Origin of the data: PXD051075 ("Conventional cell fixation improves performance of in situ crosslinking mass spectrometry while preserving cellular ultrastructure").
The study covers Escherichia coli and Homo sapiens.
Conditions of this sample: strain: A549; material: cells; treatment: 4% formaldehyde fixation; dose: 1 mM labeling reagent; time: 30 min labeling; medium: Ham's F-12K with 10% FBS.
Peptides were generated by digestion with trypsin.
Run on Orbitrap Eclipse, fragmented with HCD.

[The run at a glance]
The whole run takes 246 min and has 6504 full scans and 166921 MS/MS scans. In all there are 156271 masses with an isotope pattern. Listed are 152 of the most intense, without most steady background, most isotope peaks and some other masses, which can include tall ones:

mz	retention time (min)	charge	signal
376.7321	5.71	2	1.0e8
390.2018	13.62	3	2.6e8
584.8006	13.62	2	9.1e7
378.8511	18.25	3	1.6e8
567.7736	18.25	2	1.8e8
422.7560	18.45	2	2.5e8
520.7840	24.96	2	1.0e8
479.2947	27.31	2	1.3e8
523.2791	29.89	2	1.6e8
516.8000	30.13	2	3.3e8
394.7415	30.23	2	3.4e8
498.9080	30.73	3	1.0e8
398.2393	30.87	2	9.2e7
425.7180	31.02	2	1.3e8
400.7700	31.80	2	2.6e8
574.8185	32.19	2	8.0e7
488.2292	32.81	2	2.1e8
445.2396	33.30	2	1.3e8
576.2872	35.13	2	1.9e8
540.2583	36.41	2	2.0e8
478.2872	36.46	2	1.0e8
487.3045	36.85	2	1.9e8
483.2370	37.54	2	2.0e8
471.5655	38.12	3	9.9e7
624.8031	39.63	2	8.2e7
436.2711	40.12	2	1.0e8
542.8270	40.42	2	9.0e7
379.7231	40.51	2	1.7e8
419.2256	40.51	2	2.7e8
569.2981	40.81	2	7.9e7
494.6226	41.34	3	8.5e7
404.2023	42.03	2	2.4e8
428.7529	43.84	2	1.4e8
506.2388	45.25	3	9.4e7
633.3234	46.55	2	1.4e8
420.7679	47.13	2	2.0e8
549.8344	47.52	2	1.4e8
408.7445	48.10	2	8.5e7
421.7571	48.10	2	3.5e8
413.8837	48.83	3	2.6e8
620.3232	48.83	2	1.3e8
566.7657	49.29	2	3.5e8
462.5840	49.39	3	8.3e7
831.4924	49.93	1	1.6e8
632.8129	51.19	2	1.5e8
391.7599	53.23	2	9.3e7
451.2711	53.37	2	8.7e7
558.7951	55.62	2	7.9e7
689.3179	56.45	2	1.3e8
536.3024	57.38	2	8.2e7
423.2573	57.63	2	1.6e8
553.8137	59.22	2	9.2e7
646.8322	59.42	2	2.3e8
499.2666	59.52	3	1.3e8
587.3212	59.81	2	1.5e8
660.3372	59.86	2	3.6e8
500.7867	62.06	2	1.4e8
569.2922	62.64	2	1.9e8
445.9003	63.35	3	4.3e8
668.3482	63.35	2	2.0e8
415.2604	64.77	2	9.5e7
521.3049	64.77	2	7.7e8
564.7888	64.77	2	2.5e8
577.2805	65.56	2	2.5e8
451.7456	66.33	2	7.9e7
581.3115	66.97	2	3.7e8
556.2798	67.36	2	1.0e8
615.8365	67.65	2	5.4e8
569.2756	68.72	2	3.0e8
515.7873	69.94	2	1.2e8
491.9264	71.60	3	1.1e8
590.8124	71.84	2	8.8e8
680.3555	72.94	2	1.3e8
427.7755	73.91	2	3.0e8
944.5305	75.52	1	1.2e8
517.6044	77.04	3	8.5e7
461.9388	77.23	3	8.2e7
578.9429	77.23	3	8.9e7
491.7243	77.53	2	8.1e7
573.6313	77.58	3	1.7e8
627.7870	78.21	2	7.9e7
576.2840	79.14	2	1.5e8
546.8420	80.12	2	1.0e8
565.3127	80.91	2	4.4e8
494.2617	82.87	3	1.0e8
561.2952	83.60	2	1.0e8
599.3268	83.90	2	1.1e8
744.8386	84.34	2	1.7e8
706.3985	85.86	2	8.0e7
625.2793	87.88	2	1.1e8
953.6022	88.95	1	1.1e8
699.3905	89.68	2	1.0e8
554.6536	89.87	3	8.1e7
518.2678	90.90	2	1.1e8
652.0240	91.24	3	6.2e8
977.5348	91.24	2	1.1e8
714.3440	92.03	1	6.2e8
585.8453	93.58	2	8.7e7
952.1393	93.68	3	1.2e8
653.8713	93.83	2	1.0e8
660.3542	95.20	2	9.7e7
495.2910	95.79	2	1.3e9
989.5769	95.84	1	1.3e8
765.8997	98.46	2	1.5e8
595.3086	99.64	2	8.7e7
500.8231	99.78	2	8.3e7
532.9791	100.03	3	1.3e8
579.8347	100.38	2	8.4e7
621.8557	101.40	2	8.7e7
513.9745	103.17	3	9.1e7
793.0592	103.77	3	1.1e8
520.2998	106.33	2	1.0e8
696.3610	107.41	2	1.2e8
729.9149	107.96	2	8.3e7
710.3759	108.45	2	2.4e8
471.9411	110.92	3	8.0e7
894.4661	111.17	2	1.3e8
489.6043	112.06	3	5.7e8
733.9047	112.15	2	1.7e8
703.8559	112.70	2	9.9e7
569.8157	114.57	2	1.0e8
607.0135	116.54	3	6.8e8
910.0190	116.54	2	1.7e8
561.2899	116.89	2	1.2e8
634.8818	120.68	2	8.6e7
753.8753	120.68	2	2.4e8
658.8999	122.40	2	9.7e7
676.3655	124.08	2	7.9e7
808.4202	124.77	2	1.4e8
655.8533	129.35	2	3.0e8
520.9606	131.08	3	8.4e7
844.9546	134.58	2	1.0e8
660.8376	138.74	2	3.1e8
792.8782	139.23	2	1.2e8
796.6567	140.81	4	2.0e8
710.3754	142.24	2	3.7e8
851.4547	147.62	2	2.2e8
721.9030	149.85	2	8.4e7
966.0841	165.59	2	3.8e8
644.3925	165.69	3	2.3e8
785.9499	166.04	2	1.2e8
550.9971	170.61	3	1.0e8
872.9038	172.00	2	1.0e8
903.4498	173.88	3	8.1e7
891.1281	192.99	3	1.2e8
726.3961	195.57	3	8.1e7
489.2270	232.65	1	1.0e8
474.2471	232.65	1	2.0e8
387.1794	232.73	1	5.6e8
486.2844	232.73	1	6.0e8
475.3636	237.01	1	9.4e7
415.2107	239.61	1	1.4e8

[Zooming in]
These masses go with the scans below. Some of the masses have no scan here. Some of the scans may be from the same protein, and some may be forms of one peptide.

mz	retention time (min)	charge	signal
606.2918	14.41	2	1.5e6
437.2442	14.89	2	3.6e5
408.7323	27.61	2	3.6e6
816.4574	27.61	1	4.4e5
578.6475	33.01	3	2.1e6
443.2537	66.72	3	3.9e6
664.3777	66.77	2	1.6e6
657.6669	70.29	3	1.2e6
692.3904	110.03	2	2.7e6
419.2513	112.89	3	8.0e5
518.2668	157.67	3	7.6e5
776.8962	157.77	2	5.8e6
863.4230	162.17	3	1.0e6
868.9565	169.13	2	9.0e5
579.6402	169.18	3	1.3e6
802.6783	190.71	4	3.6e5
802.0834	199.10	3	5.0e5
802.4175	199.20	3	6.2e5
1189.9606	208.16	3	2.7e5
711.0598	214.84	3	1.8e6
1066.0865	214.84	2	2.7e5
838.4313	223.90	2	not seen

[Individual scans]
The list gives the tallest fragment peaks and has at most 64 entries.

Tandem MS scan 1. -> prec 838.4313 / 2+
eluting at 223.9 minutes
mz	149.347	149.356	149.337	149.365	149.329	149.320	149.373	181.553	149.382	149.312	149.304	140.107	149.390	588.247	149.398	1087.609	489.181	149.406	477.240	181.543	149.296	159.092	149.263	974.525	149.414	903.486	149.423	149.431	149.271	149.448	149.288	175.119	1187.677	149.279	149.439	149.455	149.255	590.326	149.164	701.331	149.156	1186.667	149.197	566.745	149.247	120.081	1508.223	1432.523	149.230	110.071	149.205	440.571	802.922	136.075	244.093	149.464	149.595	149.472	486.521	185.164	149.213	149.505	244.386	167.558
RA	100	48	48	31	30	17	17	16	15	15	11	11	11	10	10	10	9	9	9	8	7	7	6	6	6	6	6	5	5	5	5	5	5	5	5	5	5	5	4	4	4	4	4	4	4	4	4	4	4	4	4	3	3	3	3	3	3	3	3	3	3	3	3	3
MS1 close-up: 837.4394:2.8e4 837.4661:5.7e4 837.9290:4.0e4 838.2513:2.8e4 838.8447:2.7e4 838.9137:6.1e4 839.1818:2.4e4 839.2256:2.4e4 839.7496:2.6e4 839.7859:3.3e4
Candidate: ARC[Carbamidomethyl]AELEEALQKTR isolated at M+1
Estimated probability: 0.50
What each peak is: 1087.609 y9+, 974.525 y8+, 175.119 y1+

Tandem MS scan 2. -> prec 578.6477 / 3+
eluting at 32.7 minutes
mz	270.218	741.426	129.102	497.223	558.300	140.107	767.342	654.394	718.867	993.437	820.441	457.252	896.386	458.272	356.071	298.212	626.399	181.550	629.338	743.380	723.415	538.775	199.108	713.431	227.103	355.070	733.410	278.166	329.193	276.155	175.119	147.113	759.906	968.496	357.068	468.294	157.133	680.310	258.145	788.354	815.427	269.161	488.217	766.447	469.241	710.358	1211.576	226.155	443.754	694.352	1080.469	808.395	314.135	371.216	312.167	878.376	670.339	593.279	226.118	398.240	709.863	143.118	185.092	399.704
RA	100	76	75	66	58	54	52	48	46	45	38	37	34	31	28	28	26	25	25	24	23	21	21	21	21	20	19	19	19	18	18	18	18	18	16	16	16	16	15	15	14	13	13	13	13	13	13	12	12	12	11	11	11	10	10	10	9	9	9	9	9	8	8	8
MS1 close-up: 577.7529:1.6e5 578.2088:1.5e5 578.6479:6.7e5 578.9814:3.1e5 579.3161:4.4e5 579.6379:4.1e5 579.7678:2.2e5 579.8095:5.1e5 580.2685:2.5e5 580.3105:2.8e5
Candidate: K[Propionyl]LPKNEPQNATGAPGR
Estimated probability: 0.65
What each peak is: 270.218 a2+, 558.300 y6+, 718.867 y14++, 457.252 y5+, 298.212 b2+, 629.338 y7+, 743.380 y8+, 329.193 y3+, 175.119 y1+, 968.496 y10+, 157.133 a1+, 766.447 b6+, 469.241 internal-PKNE, 710.358 y14-NH3++, 1211.576 y12+, 694.352 internal-PKNEPQ, 312.167 y3-NH3+, 670.339 y13++, 226.118 internal-GAP, 709.863 y14-H2O++

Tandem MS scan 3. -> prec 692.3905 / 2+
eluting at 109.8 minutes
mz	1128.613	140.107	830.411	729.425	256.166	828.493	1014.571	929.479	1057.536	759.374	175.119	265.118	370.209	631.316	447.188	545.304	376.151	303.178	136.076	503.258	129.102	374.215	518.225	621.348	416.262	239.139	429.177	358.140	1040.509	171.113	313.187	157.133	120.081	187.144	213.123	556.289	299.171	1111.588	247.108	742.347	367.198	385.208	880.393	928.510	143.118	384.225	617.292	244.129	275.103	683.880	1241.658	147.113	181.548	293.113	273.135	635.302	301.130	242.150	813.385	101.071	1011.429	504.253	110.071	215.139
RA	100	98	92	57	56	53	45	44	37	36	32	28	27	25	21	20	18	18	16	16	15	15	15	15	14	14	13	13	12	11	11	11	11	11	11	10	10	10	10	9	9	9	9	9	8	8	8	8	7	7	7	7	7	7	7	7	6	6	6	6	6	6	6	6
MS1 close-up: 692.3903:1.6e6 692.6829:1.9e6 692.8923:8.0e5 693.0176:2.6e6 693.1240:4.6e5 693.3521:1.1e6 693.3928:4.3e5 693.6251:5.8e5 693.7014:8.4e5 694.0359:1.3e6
Candidate: AK[Propionyl]NWVK[Propionyl]ELQR
Estimated probability: 0.90
What each peak is: 1128.613 y8+, 729.425 y5+, 256.166 b2+, 828.493 y6+, 1014.571 y7+, 175.119 y1+, 370.209 b3+, 545.304 y4+, 303.178 y2+, 416.262 y3+, 239.139 b2-NH3+, 556.289 b4+, 1111.588 y8-NH3+, 683.880 precursor-NH3++, 101.071 imm(Q)

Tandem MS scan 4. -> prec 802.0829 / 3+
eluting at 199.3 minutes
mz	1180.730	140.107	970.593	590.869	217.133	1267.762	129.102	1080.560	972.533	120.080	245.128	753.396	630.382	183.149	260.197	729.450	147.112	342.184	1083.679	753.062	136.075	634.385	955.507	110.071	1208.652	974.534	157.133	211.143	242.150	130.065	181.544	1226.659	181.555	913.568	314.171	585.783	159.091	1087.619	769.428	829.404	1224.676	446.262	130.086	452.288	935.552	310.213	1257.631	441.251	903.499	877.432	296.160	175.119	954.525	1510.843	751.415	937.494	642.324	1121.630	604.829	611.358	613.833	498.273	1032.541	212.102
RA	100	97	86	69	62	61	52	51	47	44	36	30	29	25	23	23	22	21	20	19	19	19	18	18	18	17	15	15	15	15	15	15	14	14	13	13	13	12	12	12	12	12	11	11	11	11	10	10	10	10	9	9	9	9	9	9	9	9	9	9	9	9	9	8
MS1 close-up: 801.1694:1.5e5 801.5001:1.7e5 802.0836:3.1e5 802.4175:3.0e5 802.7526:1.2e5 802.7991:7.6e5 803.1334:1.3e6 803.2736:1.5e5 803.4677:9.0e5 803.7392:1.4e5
Candidate: FPPATENFLYHLAAAEQMLKI
Estimated probability: 0.90
What each peak is: 217.133 a2+, 1080.560 y19++, 120.080 imm(F), 245.128 b2+, 753.396 y20+++ isotope, 260.197 y2+, 342.184 b3+, 753.062 y20+++, 136.075 imm(Y), 110.071 imm(H), 974.534 y9+, 1087.619 y10+, 1224.676 y11+, 903.499 y8+

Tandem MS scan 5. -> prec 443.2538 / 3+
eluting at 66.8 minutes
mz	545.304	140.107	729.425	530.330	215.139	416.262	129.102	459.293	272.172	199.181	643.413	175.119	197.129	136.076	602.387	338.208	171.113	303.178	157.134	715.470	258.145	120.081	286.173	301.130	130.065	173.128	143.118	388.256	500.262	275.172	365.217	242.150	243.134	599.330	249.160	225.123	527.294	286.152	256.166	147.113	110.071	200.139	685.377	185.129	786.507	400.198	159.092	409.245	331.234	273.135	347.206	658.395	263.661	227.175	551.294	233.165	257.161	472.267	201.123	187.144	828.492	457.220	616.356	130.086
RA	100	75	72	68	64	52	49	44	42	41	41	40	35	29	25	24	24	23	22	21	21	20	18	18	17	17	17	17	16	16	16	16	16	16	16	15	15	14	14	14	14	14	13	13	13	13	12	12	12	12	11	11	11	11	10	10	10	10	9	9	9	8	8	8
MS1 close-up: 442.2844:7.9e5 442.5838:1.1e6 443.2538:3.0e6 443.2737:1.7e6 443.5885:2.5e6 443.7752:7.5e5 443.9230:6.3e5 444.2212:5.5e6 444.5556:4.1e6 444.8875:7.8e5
Against scan 3, this peptide measures about 56.03 Da lighter. The peaks in common include scan 3's y1+, y2+, y3+, y4+, y5+ and y6+. Moved by the same mass: scan 3's b2+ to 200.139, b4+ to 500.262.
Candidate: AKNWVK[Propionyl]ELQR
Estimated probability: 0.90
What each peak is: 545.304 y4+, 729.425 y5+, 416.262 y3+, 175.119 y1+, 303.178 y2+, 500.262 b4+, 365.217 y5++, 599.330 b5+, 527.294 y4-H2O+, 286.152 y2-NH3+, 200.139 b2+, 400.198 internal-NWV, 159.092 imm(W), 472.267 a4+, 828.492 y6+

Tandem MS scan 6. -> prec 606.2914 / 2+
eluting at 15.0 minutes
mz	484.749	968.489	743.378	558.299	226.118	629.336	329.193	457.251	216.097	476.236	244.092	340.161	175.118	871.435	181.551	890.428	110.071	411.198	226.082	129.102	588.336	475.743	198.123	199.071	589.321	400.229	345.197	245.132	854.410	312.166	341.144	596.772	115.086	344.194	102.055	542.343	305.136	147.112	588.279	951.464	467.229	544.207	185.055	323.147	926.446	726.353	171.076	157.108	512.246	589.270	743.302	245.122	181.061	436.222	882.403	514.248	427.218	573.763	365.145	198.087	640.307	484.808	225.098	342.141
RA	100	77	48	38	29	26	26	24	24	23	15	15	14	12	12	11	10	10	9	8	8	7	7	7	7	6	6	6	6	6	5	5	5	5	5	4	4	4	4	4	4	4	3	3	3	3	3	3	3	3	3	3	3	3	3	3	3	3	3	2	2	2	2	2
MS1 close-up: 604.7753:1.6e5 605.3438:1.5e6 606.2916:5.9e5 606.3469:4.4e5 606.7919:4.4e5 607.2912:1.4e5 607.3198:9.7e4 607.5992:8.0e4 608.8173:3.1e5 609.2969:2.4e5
Candidate: NEPQNATGAPGR
Estimated probability: 0.99
What each peak is: 484.749 y10++, 968.489 y10+, 743.378 y8+, 558.299 y6+, 226.118 internal-PQ, 629.336 y7+, 329.193 y3+, 457.251 y5+, 216.097 a2+, 476.236 y10-NH3++, 244.092 b2+, 340.161 internal-PQN, 175.118 y1+, 871.435 y9+, 411.198 internal-PQNA, 226.082 b2-H2O+, 475.743 y10-H2O++, 198.123 internal-PQ-CO, 400.229 y4+, 854.410 y9-NH3+, 312.166 y3-NH3+, 341.144 b3+, 102.055 imm(E), 951.464 y10-NH3+, 726.353 y8-NH3+, 157.108 y1-H2O+, 512.246 internal-PQNAT, 436.222 y9++, 427.218 y9-H2O++

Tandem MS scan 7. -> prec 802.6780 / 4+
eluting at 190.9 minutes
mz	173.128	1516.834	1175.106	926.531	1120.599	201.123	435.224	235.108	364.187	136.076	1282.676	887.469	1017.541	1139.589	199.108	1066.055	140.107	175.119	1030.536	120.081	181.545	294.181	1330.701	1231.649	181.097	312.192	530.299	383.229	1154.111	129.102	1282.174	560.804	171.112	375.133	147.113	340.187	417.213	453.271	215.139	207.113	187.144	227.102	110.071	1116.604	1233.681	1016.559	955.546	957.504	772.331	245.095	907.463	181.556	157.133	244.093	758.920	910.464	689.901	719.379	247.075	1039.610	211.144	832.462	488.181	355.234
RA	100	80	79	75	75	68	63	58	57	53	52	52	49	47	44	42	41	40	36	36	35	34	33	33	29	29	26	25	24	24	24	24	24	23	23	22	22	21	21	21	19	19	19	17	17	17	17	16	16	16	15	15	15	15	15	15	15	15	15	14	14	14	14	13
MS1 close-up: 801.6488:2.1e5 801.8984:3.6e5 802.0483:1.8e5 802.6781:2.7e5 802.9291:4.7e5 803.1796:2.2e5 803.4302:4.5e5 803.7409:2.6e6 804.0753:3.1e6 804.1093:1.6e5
Candidate: TVYALPTIAFAFVC[Carbamidomethyl]HPSVLPIYSELKDR
Estimated probability: 0.99
What each peak is: 173.128 a2+, 1516.834 y13+, 1175.106 y20++, 1120.599 y9+, 201.123 b2+, 435.224 b4+, 235.108 internal-YA, 364.187 b3+, 136.076 imm(Y), 1282.676 y22++ isotope, 887.469 y23+++, 1139.589 y19++, 199.108 internal-PT, 1066.055 y18++, 175.119 y1+, 1030.536 y17++, 120.081 imm(F), 294.181 internal-LPT-H2O, 1330.701 y23++, 1231.649 y21++, 181.097 internal-PT-H2O, 312.192 internal-LPT, 530.299 b5-H2O+, 383.229 internal-ALPT, 1282.174 y22++, 560.804 y9++, 171.112 internal-PT-CO, 417.213 b4-H2O+, 215.139 internal-TI, 207.113 internal-YA-CO, 187.144 internal-TI-CO, 110.071 imm(H), 1233.681 y10+, 907.463 y15++, 758.920 y13++, 910.464 y7+, 211.144 internal-LP

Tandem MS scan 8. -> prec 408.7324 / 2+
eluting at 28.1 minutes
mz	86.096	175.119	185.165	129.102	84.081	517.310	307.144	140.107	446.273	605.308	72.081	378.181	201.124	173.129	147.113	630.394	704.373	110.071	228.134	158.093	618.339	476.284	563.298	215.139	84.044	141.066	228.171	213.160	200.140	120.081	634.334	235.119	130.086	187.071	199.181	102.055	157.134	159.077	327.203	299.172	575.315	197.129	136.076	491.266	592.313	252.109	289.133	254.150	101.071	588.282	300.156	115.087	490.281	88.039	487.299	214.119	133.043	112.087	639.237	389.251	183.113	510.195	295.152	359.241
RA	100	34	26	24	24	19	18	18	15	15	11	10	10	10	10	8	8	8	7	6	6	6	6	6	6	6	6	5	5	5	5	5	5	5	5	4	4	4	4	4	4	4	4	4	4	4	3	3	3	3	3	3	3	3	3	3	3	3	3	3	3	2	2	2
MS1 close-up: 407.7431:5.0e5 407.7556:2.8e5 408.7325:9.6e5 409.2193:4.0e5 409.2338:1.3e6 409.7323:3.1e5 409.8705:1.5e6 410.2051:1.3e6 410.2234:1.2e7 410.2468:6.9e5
Candidate: ADLASK[Propionyl]R
Estimated probability: 0.90
What each peak is: 86.096 imm(L/I), 175.119 y1+, 517.310 y4+, 446.273 y3+, 630.394 y5+, 158.093 y1-NH3+, 187.071 b2+, 159.077 a2+, 300.156 b3+, 88.039 imm(D), 112.087 imm(R-NH3), 359.241 y2+

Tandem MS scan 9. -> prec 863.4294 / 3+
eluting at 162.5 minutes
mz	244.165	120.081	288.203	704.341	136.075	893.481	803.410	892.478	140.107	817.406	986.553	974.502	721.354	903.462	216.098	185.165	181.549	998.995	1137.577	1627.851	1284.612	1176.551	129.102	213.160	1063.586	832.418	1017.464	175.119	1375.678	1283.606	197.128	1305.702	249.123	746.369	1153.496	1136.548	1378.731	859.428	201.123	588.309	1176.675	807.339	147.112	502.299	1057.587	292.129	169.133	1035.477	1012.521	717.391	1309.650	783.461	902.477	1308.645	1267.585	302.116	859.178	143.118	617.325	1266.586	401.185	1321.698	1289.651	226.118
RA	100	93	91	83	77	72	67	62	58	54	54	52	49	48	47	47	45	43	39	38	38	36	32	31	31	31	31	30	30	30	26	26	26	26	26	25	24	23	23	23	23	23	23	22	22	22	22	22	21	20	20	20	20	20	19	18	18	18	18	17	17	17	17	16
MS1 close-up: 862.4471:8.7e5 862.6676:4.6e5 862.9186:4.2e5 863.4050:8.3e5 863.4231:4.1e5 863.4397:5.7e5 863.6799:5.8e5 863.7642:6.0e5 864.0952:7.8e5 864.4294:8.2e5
Candidate: FSLFGLGGEPGGGAAGPAAAADGGTVDLR
Estimated probability: 0.90
What each peak is: 120.081 imm(F), 288.203 y2+, 974.502 y10+, 903.462 y9+, 1176.551 b13+, 832.418 y8+, 175.119 y1+, 1375.678 b16+, 502.299 y4+, 717.391 y7+, 226.118 internal-AGP
Likely co-fragmented peptide: SQMESMLISGYALNC[Carbamidomethyl]VVGSQGMPK (3+, m/z 863.07): 147.112 y1+, 216.098 b2+, 244.165 y2+, 704.341 y7+, 803.410 y8+, 807.339 b7+, 902.477 y9+

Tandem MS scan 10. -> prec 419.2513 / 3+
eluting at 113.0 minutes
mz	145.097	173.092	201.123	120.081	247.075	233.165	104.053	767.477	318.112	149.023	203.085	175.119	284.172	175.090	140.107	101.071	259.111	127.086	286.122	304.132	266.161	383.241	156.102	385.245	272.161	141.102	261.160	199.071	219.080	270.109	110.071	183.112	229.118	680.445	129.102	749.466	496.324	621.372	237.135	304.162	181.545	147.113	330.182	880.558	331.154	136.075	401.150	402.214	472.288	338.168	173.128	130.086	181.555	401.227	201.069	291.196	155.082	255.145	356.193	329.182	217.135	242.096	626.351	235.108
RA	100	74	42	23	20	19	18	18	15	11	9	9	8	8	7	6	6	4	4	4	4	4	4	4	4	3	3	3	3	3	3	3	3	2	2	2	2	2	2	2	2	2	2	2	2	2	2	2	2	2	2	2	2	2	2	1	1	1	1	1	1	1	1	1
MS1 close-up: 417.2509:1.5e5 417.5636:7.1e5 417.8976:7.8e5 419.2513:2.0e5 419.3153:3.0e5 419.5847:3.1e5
Candidate: DIFISK[Propionyl]IVHK
Estimated probability: 0.75
What each peak is: 201.123 a2+, 120.081 imm(F), 767.477 y6+, 284.172 y2+, 266.161 y2-H2O+, 383.241 y3+, 385.245 internal-ISK[Propionyl], 110.071 imm(H), 229.118 b2+, 680.445 y5+, 129.102 y1-H2O+, 749.466 y6-H2O+, 496.324 y4+, 147.113 y1+, 880.558 y7+, 130.086 y1-NH3+

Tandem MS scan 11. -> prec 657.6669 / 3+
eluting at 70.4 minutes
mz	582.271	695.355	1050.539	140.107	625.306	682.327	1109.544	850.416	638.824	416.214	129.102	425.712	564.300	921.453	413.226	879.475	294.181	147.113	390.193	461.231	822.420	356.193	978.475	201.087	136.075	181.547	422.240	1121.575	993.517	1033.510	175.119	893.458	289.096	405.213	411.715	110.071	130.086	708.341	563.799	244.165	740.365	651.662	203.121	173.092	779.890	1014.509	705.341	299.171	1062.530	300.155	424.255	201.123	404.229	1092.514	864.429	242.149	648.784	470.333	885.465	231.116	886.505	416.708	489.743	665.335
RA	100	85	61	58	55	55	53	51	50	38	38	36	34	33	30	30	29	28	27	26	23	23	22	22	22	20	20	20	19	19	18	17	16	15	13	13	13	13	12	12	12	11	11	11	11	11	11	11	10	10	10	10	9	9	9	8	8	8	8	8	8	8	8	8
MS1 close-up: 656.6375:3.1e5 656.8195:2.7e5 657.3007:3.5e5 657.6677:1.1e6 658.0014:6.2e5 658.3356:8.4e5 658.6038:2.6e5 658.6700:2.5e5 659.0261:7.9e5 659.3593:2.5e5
Candidate: GGAARPN[Deamidated]GPAAGNK[Propionyl]IC[Carbamidomethyl]QFK
Estimated probability: 0.90
What each peak is: 582.271 y4+, 695.355 y5+, 1050.539 y8+, 625.306 b7+, 682.327 b8+, 850.416 b10+, 638.824 b14++, 129.102 y1-H2O+, 425.712 b10++, 921.453 b11+, 413.226 b5+, 879.475 y6+, 294.181 y2+, 147.113 y1+, 390.193 b9++, 461.231 b11++, 822.420 a10+, 356.193 internal-GNK[Propionyl], 978.475 b12+, 422.240 y3+, 1121.575 y9+, 993.517 y7+, 1033.510 y8-NH3+, 893.458 y16++, 289.096 internal-C[Carbamidomethyl]Q, 405.213 y3-NH3+, 130.086 y1-NH3+, 651.662 precursor-H2O+++, 779.890 y14++, 299.171 internal-NK[Propionyl], 404.229 y3-H2O+, 1092.514 b13+, 416.708 b10-H2O++, 489.743 b12++, 665.335 y12-NH3++

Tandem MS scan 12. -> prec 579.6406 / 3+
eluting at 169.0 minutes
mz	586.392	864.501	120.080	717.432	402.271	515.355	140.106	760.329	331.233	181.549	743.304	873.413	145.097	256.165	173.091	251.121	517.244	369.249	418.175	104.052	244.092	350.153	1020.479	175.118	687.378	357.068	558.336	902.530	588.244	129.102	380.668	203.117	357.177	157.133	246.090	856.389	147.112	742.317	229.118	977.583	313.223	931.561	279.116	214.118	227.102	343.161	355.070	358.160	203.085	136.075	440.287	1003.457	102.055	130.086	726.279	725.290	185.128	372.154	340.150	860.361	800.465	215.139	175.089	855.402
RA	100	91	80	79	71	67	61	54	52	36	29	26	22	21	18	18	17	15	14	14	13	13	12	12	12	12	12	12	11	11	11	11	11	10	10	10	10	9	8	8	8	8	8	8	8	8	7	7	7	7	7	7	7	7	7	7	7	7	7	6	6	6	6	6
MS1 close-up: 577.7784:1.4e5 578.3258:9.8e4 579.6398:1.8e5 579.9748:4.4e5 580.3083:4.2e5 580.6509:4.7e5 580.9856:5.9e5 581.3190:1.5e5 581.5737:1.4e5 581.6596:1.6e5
Candidate: TAMNVNEIFMAIAK[Propionyl]K
Estimated probability: 0.90
What each peak is: 586.392 y5+, 864.501 y7+, 120.080 imm(F), 717.432 y6+, 402.271 y3+, 515.355 y4+, 760.329 b7+, 331.233 y2+, 743.304 b7-NH3+, 873.413 b8+, 145.097 a2+, 256.165 internal-AK[Propionyl], 173.091 b2+, 251.121 internal-FM-CO, 517.244 b5+, 369.249 internal-IAK[Propionyl], 418.175 b4+, 104.052 imm(M), 244.092 internal-NE, 350.153 internal-FMA, 1020.479 b9+, 129.102 y1-H2O+, 357.177 internal-NEI, 157.133 internal-AI-CO, 246.090 internal-MN, 856.389 b8-NH3+, 147.112 y1+, 742.317 b7-H2O+, 977.583 y8+, 313.223 y2-H2O+, 279.116 internal-FM, 214.118 internal-NV, 343.161 internal-VNE, 203.085 internal-AM, 440.287 internal-AIAK[Propionyl], 1003.457 b9-NH3+, 102.055 imm(E), 130.086 y1-NH3+, 185.128 internal-AI, 175.089 internal-AM-CO, 855.402 b8-H2O+

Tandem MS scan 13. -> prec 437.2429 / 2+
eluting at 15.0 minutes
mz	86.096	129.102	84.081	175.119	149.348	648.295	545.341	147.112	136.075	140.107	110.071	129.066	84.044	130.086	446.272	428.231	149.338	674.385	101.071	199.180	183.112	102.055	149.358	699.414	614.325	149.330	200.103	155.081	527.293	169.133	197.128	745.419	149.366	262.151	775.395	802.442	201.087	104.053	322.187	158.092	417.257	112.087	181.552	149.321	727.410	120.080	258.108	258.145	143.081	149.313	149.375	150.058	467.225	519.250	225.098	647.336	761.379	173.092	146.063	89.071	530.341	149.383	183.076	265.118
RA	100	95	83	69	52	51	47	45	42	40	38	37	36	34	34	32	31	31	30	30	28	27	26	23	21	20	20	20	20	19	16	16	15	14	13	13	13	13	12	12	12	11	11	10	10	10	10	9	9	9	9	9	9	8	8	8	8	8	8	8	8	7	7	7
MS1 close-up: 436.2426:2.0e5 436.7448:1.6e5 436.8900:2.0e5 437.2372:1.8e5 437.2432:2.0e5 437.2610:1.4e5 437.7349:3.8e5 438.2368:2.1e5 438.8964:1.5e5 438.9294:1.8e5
Candidate: QAERLEK
Estimated probability: 0.95
What each peak is: 86.096 imm(L/I), 129.102 y1-H2O+, 84.081 imm(K-NH3), 545.341 y4+, 147.112 y1+, 84.044 imm(E-H2O), 130.086 y1-NH3+, 674.385 y5+, 101.071 a1+, 102.055 imm(E), 200.103 b2+, 745.419 y6+, 112.087 imm(R-NH3), 727.410 y6-H2O+, 258.145 y2-H2O+, 183.076 b2-NH3+

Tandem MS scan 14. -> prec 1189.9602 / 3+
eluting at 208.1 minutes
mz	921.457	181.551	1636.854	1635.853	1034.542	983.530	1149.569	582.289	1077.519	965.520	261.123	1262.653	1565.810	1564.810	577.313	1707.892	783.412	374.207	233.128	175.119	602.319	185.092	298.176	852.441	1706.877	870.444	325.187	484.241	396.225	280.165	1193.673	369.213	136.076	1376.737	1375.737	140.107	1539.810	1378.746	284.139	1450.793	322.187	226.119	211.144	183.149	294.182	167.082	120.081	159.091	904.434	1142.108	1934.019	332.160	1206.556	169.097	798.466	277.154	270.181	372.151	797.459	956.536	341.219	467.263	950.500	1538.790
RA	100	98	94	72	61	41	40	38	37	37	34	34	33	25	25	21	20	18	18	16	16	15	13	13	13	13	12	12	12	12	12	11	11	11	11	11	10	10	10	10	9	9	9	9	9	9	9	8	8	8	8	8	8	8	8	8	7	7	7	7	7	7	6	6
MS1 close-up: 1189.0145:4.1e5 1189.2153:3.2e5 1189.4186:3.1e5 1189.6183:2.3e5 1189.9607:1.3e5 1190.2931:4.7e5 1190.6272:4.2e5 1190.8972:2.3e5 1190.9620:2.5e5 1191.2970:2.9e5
Candidate: FGLGSLAHSIPLGQADPSLAPYIIDLPSWTQFR
Estimated probability: 0.99
What each peak is: 921.457 y7+, 1636.854 y13+ isotope, 1635.853 y13+, 1034.542 y8+, 983.530 b10+, 1149.569 y9+, 582.289 internal-PLGQAD, 965.520 b10-H2O+, 261.123 internal-PY, 1262.653 y10+, 1565.810 b16+ isotope, 1564.810 b16+, 1707.892 y14+ isotope, 783.412 b8+, 374.207 internal-PYI, 233.128 internal-PY-CO, 175.119 y1+, 602.319 internal-PYIID, 185.092 internal-PS, 298.176 internal-SIP, 852.441 b9-H2O+, 1706.877 y14+, 870.444 b9+, 396.225 internal-PLGQ, 280.165 internal-SIP-H2O, 1193.673 b12+, 369.213 internal-PSLA, 136.076 imm(Y), 1376.737 y11+ isotope, 1375.737 y11+, 1378.746 b14+, 322.187 y2+, 211.144 internal-IP, 183.149 internal-IP-CO, 167.082 internal-PS-H2O, 120.081 imm(F), 159.091 imm(W), 904.434 y7-NH3+, 332.160 internal-APY, 169.097 internal-AP, 277.154 internal-YI, 372.151 internal-GQAD, 467.263 internal-PLGQA, 1538.790 y12+

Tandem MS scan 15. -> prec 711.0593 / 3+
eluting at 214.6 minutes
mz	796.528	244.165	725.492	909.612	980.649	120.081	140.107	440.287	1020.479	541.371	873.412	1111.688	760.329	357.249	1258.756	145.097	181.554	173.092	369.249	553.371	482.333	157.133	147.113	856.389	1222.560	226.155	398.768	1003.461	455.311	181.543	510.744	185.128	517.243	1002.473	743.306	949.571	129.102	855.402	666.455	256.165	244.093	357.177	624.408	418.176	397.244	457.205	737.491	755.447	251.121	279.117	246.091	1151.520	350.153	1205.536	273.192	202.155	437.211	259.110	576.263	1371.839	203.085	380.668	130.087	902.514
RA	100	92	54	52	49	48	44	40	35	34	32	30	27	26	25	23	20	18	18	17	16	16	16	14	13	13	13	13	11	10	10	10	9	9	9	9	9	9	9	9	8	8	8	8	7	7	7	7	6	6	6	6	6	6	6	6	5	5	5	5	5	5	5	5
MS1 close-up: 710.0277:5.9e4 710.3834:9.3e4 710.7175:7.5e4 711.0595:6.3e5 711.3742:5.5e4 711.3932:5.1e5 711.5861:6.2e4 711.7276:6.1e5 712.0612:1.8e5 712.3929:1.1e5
Against scan 12, this peptide measures about 394.26 Da heavier. The peaks in common include scan 12's b2+, b4+, b5+, b7+, b8+, b9+ and y1+. Moved by the same mass: scan 12's y2+ to 725.492 (y5+ here), y3+ to 796.528 (y6+ here), y4+ to 909.612 (y7+ here), y5+ to 980.649 (y8+ here), y6+ to 1111.688 (y9+ here).
Candidate: TAMNVNEIFMAIAK[Propionyl]K[Propionyl]LPK
Estimated probability: 0.90
What each peak is: 796.528 y6+, 244.165 y2+, 725.492 y5+, 909.612 y7+, 980.649 y8+, 120.081 imm(F), 440.287 internal-AK[Propionyl]K[Propionyl], 1020.479 b9+, 541.371 y4+, 873.412 b8+, 1111.688 y9+, 760.329 b7+, 357.249 y3+, 1258.756 y10+, 145.097 a2+, 173.092 b2+, 369.249 internal-K[Propionyl]K[Propionyl], 553.371 internal-IAK[Propionyl]K[Propionyl], 482.333 internal-K[Propionyl]K[Propionyl]L, 157.133 internal-AI-CO, 147.113 y1+, 856.389 b8-NH3+, 1222.560 b11+, 226.155 y2-H2O+, 398.768 y6++, 1003.461 b9-NH3+, 455.311 y7++, 185.128 internal-AI, 517.243 b5+, 1002.473 b9-H2O+, 743.306 b7-NH3+, 129.102 y1-H2O+, 855.402 b8-H2O+, 256.165 internal-AK[Propionyl], 244.093 internal-NE, 357.177 internal-NEI, 418.176 b4+, 457.205 internal-NVNE, 251.121 internal-FM-CO, 279.117 internal-FM, 246.091 internal-MN, 1151.520 b10+, 350.153 internal-FMA, 1205.536 b11-NH3+, 1371.839 y11+, 203.085 internal-AM, 130.087 y1-NH3+

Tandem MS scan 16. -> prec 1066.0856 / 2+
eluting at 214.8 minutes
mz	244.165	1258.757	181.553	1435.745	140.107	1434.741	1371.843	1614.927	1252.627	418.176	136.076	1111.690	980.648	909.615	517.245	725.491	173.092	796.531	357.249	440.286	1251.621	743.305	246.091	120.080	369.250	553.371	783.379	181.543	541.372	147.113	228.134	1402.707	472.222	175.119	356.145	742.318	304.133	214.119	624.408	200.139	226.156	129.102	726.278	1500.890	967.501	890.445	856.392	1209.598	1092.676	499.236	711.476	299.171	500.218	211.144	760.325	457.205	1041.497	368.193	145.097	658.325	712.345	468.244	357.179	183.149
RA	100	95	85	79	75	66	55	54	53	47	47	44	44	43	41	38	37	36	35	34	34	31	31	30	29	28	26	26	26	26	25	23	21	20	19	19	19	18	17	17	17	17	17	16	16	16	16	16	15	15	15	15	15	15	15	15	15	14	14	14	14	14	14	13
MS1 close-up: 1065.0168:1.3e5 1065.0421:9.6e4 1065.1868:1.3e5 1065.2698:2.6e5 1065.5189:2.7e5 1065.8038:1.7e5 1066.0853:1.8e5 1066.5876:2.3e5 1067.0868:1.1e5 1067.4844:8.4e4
The same neutral mass as scan 15, in a different charge state and at about the same time. The peaks in common include scan 15's y4+, y5+, y6+, y7+, y8+, y9+, y10+ and y11+.
Candidate: TAMNVNEIFMAIAK[Propionyl]K[Propionyl]LPK
Estimated probability: 0.90
What each peak is: 244.165 y2+, 1258.757 y10+, 1371.843 y11+, 1614.927 y13+, 418.176 b4+, 1111.690 y9+, 980.648 y8+, 909.615 y7+, 517.245 b5+, 725.491 y5+, 173.092 b2+, 796.531 y6+, 357.249 y3+, 440.286 internal-AK[Propionyl]K[Propionyl], 743.305 b7-NH3+, 246.091 internal-MN, 120.080 imm(F), 369.250 internal-K[Propionyl]K[Propionyl], 553.371 internal-IAK[Propionyl]K[Propionyl], 541.372 y4+, 147.113 y1+, 742.318 b7-H2O+, 304.133 b3+, 214.119 internal-NV, 226.156 y2-H2O+, 129.102 y1-H2O+, 1500.890 y12+, 856.392 b8-NH3+, 499.236 b5-H2O+, 500.218 b5-NH3+, 211.144 internal-LP, 760.325 b7+, 457.205 internal-NVNE, 145.097 a2+, 357.179 internal-NEI, 183.149 internal-LP-CO

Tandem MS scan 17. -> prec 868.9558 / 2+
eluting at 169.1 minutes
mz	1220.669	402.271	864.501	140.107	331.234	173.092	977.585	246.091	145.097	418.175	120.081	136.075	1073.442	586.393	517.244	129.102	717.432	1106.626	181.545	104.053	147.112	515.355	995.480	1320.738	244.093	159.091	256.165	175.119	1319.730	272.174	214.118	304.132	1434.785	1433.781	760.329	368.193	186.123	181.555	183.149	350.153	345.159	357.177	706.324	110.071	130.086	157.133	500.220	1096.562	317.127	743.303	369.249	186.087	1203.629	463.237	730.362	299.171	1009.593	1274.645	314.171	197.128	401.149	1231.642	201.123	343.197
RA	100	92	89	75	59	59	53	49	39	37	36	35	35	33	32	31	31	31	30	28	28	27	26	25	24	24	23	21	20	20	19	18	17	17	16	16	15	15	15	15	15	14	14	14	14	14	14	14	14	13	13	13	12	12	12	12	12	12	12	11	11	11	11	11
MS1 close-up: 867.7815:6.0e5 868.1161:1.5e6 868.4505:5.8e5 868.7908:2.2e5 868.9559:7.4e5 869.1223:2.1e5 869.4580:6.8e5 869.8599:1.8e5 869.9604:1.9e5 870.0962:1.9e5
Same neutral mass as scan 12, at another charge and at about the same time. Shared peaks include that scan's y1+, y2+, y3+, y4+, y5+, y6+, y7+ and y8+.
Candidate: TAMNVNEIFMAIAK[Propionyl]K
Estimated probability: 0.90
What each peak is: 1220.669 y10+, 402.271 y3+, 864.501 y7+, 331.234 y2+, 173.092 b2+, 977.585 y8+, 246.091 internal-MN, 145.097 a2+, 418.175 b4+, 120.081 imm(F), 586.393 y5+, 517.244 b5+, 129.102 y1-H2O+, 717.432 y6+, 1106.626 y9+, 104.053 imm(M), 147.112 y1+, 515.355 y4+, 1320.738 y11+ isotope, 244.093 internal-NE, 256.165 internal-AK[Propionyl], 1319.730 y11+, 214.118 internal-NV, 304.132 b3+, 1434.785 y12+ isotope, 1433.781 y12+, 760.329 b7+, 186.123 internal-NV-CO, 350.153 internal-FMA, 345.159 internal-MNV, 357.177 internal-NEI, 130.086 y1-NH3+, 500.220 b5-NH3+, 317.127 internal-AMN, 743.303 b7-NH3+, 369.249 internal-IAK[Propionyl], 463.237 internal-IFMA, 401.149 b4-NH3+

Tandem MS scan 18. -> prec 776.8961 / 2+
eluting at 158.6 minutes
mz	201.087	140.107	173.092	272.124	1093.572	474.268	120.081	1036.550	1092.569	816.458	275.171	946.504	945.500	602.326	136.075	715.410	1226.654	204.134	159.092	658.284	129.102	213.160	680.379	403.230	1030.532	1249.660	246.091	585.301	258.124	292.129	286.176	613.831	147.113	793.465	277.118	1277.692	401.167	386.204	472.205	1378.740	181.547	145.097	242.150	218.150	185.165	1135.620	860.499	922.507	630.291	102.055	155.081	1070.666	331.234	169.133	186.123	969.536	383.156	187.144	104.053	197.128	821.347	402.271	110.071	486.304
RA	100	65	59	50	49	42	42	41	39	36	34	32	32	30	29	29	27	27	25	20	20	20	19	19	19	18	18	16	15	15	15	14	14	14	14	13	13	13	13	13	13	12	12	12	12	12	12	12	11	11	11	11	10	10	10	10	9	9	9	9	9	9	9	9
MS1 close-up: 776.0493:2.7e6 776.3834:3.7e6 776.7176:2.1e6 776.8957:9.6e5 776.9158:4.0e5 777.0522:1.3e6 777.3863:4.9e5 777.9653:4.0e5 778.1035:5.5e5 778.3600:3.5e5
Compared with scan 17, the neutral mass is about 184.12 Da lighter. The peaks in common include that scan's b2+ and y1+. Shifted by that mass: that scan's y3+ to 218.150 (y2+ here), y4+ to 331.234 (y3+ here), y5+ to 402.271 (y4+ here), y7+ to 680.379 (y6+ here), y8+ to 793.465 (y7+ here).
Candidate: TAMNVNEIFMAIAK
Estimated probability: 0.99
What each peak is: 173.092 b2+, 120.081 imm(F), 1036.550 y9+, 129.102 y1-H2O+, 680.379 y6+, 1249.660 y11+, 147.113 y1+, 793.465 y7+, 145.097 a2+, 218.150 y2+, 1135.620 y10+, 922.507 y8+, 102.055 imm(E), 155.081 b2-H2O+, 331.234 y3+, 104.053 imm(M), 402.271 y4+

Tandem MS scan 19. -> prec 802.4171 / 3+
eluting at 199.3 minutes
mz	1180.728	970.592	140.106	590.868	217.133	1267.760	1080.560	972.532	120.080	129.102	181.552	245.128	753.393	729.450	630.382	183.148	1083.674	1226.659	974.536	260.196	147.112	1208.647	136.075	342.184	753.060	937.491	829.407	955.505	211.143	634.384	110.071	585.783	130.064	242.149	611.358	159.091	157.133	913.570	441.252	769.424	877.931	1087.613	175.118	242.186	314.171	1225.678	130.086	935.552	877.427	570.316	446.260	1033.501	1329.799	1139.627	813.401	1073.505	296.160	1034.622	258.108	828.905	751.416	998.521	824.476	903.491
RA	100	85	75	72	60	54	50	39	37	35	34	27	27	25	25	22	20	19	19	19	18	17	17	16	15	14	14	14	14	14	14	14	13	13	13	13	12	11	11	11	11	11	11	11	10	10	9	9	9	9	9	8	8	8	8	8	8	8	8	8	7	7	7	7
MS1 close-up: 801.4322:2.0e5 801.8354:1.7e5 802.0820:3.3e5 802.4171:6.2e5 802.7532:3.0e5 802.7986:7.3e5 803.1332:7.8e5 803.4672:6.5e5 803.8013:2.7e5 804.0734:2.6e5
Candidate: FPPATENFLYHLAAAEQMLKI isolated at M+1
Estimated probability: 0.90
What each peak is: 217.133 a2+, 1080.560 y19++, 120.080 imm(F), 245.128 b2+, 753.393 y20+++ isotope, 974.536 y9+, 260.196 y2+, 136.075 imm(Y), 342.184 b3+, 753.060 y20+++, 937.491 y16-NH3++, 110.071 imm(H), 877.931 b16-H2O++, 1087.613 y10+, 242.186 y2-H2O+, 813.401 b15-H2O++, 903.491 y8+

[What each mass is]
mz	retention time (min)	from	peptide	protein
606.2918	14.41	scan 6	NEPQNATGAPGR	RAB5C
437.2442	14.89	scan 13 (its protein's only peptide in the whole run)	QAERLEK	SDCCAG8 (rests on one peptide)
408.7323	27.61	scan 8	ADLASK[Propionyl]R	RAB5C
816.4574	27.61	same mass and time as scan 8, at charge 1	ADLASK[Propionyl]R	RAB5C
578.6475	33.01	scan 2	K[Propionyl]LPKNEPQNATGAPGR (uncertain)	RAB5C, if the peptide is right
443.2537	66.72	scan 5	AKNWVK[Propionyl]ELQR	RAB5C (or a close relative)
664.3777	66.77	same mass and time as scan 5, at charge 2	AKNWVK[Propionyl]ELQR	RAB5C (or a close relative)
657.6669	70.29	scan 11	GGAARPN[Deamidated]GPAAGNK[Propionyl]IC[Carbamidomethyl]QFK	RAB5C
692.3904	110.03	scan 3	AK[Propionyl]NWVK[Propionyl]ELQR	RAB5C (or a close relative)
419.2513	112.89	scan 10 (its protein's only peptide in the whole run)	DIFISK[Propionyl]IVHK (uncertain)	SERPINB1, if the peptide is right (rests on one peptide)
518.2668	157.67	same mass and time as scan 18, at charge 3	TAMNVNEIFMAIAK	RAB5C
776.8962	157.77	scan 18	TAMNVNEIFMAIAK	RAB5C
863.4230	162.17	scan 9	FSLFGLGGEPGGGAAGPAAAADGGTVDLR	BPNT2
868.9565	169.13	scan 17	TAMNVNEIFMAIAK[Propionyl]K	RAB5C
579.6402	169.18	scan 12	TAMNVNEIFMAIAK[Propionyl]K	RAB5C
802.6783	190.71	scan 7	TVYALPTIAFAFVC[Carbamidomethyl]HPSVLPIYSELKDR	SLC38A1
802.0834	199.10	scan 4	FPPATENFLYHLAAAEQMLKI	DENND10 (or a close relative)
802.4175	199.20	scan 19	FPPATENFLYHLAAAEQMLKI isolated at M+1	DENND10 (or a close relative)
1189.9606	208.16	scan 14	FGLGSLAHSIPLGQADPSLAPYIIDLPSWTQFR	DTX2
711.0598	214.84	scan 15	TAMNVNEIFMAIAK[Propionyl]K[Propionyl]LPK	RAB5C
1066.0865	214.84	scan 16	TAMNVNEIFMAIAK[Propionyl]K[Propionyl]LPK	RAB5C
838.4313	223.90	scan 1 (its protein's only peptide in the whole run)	ARC[Carbamidomethyl]AELEEALQKTR isolated at M+1 (only a guess)	CIT, if the peptide is right (rests on one peptide)

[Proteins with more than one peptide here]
- Scans 3, 5, 6, 8, 11, 12, 15, 16, 17 and 18: 7 peptides of Ras-related protein Rab-5C (RAB5C, P51148). These scans cover residues 5-23, 112-121, 136-142 and 167-196 of its 216 residues. 1 of the peptides could also come from a close relative. Scan 2 may belong here too.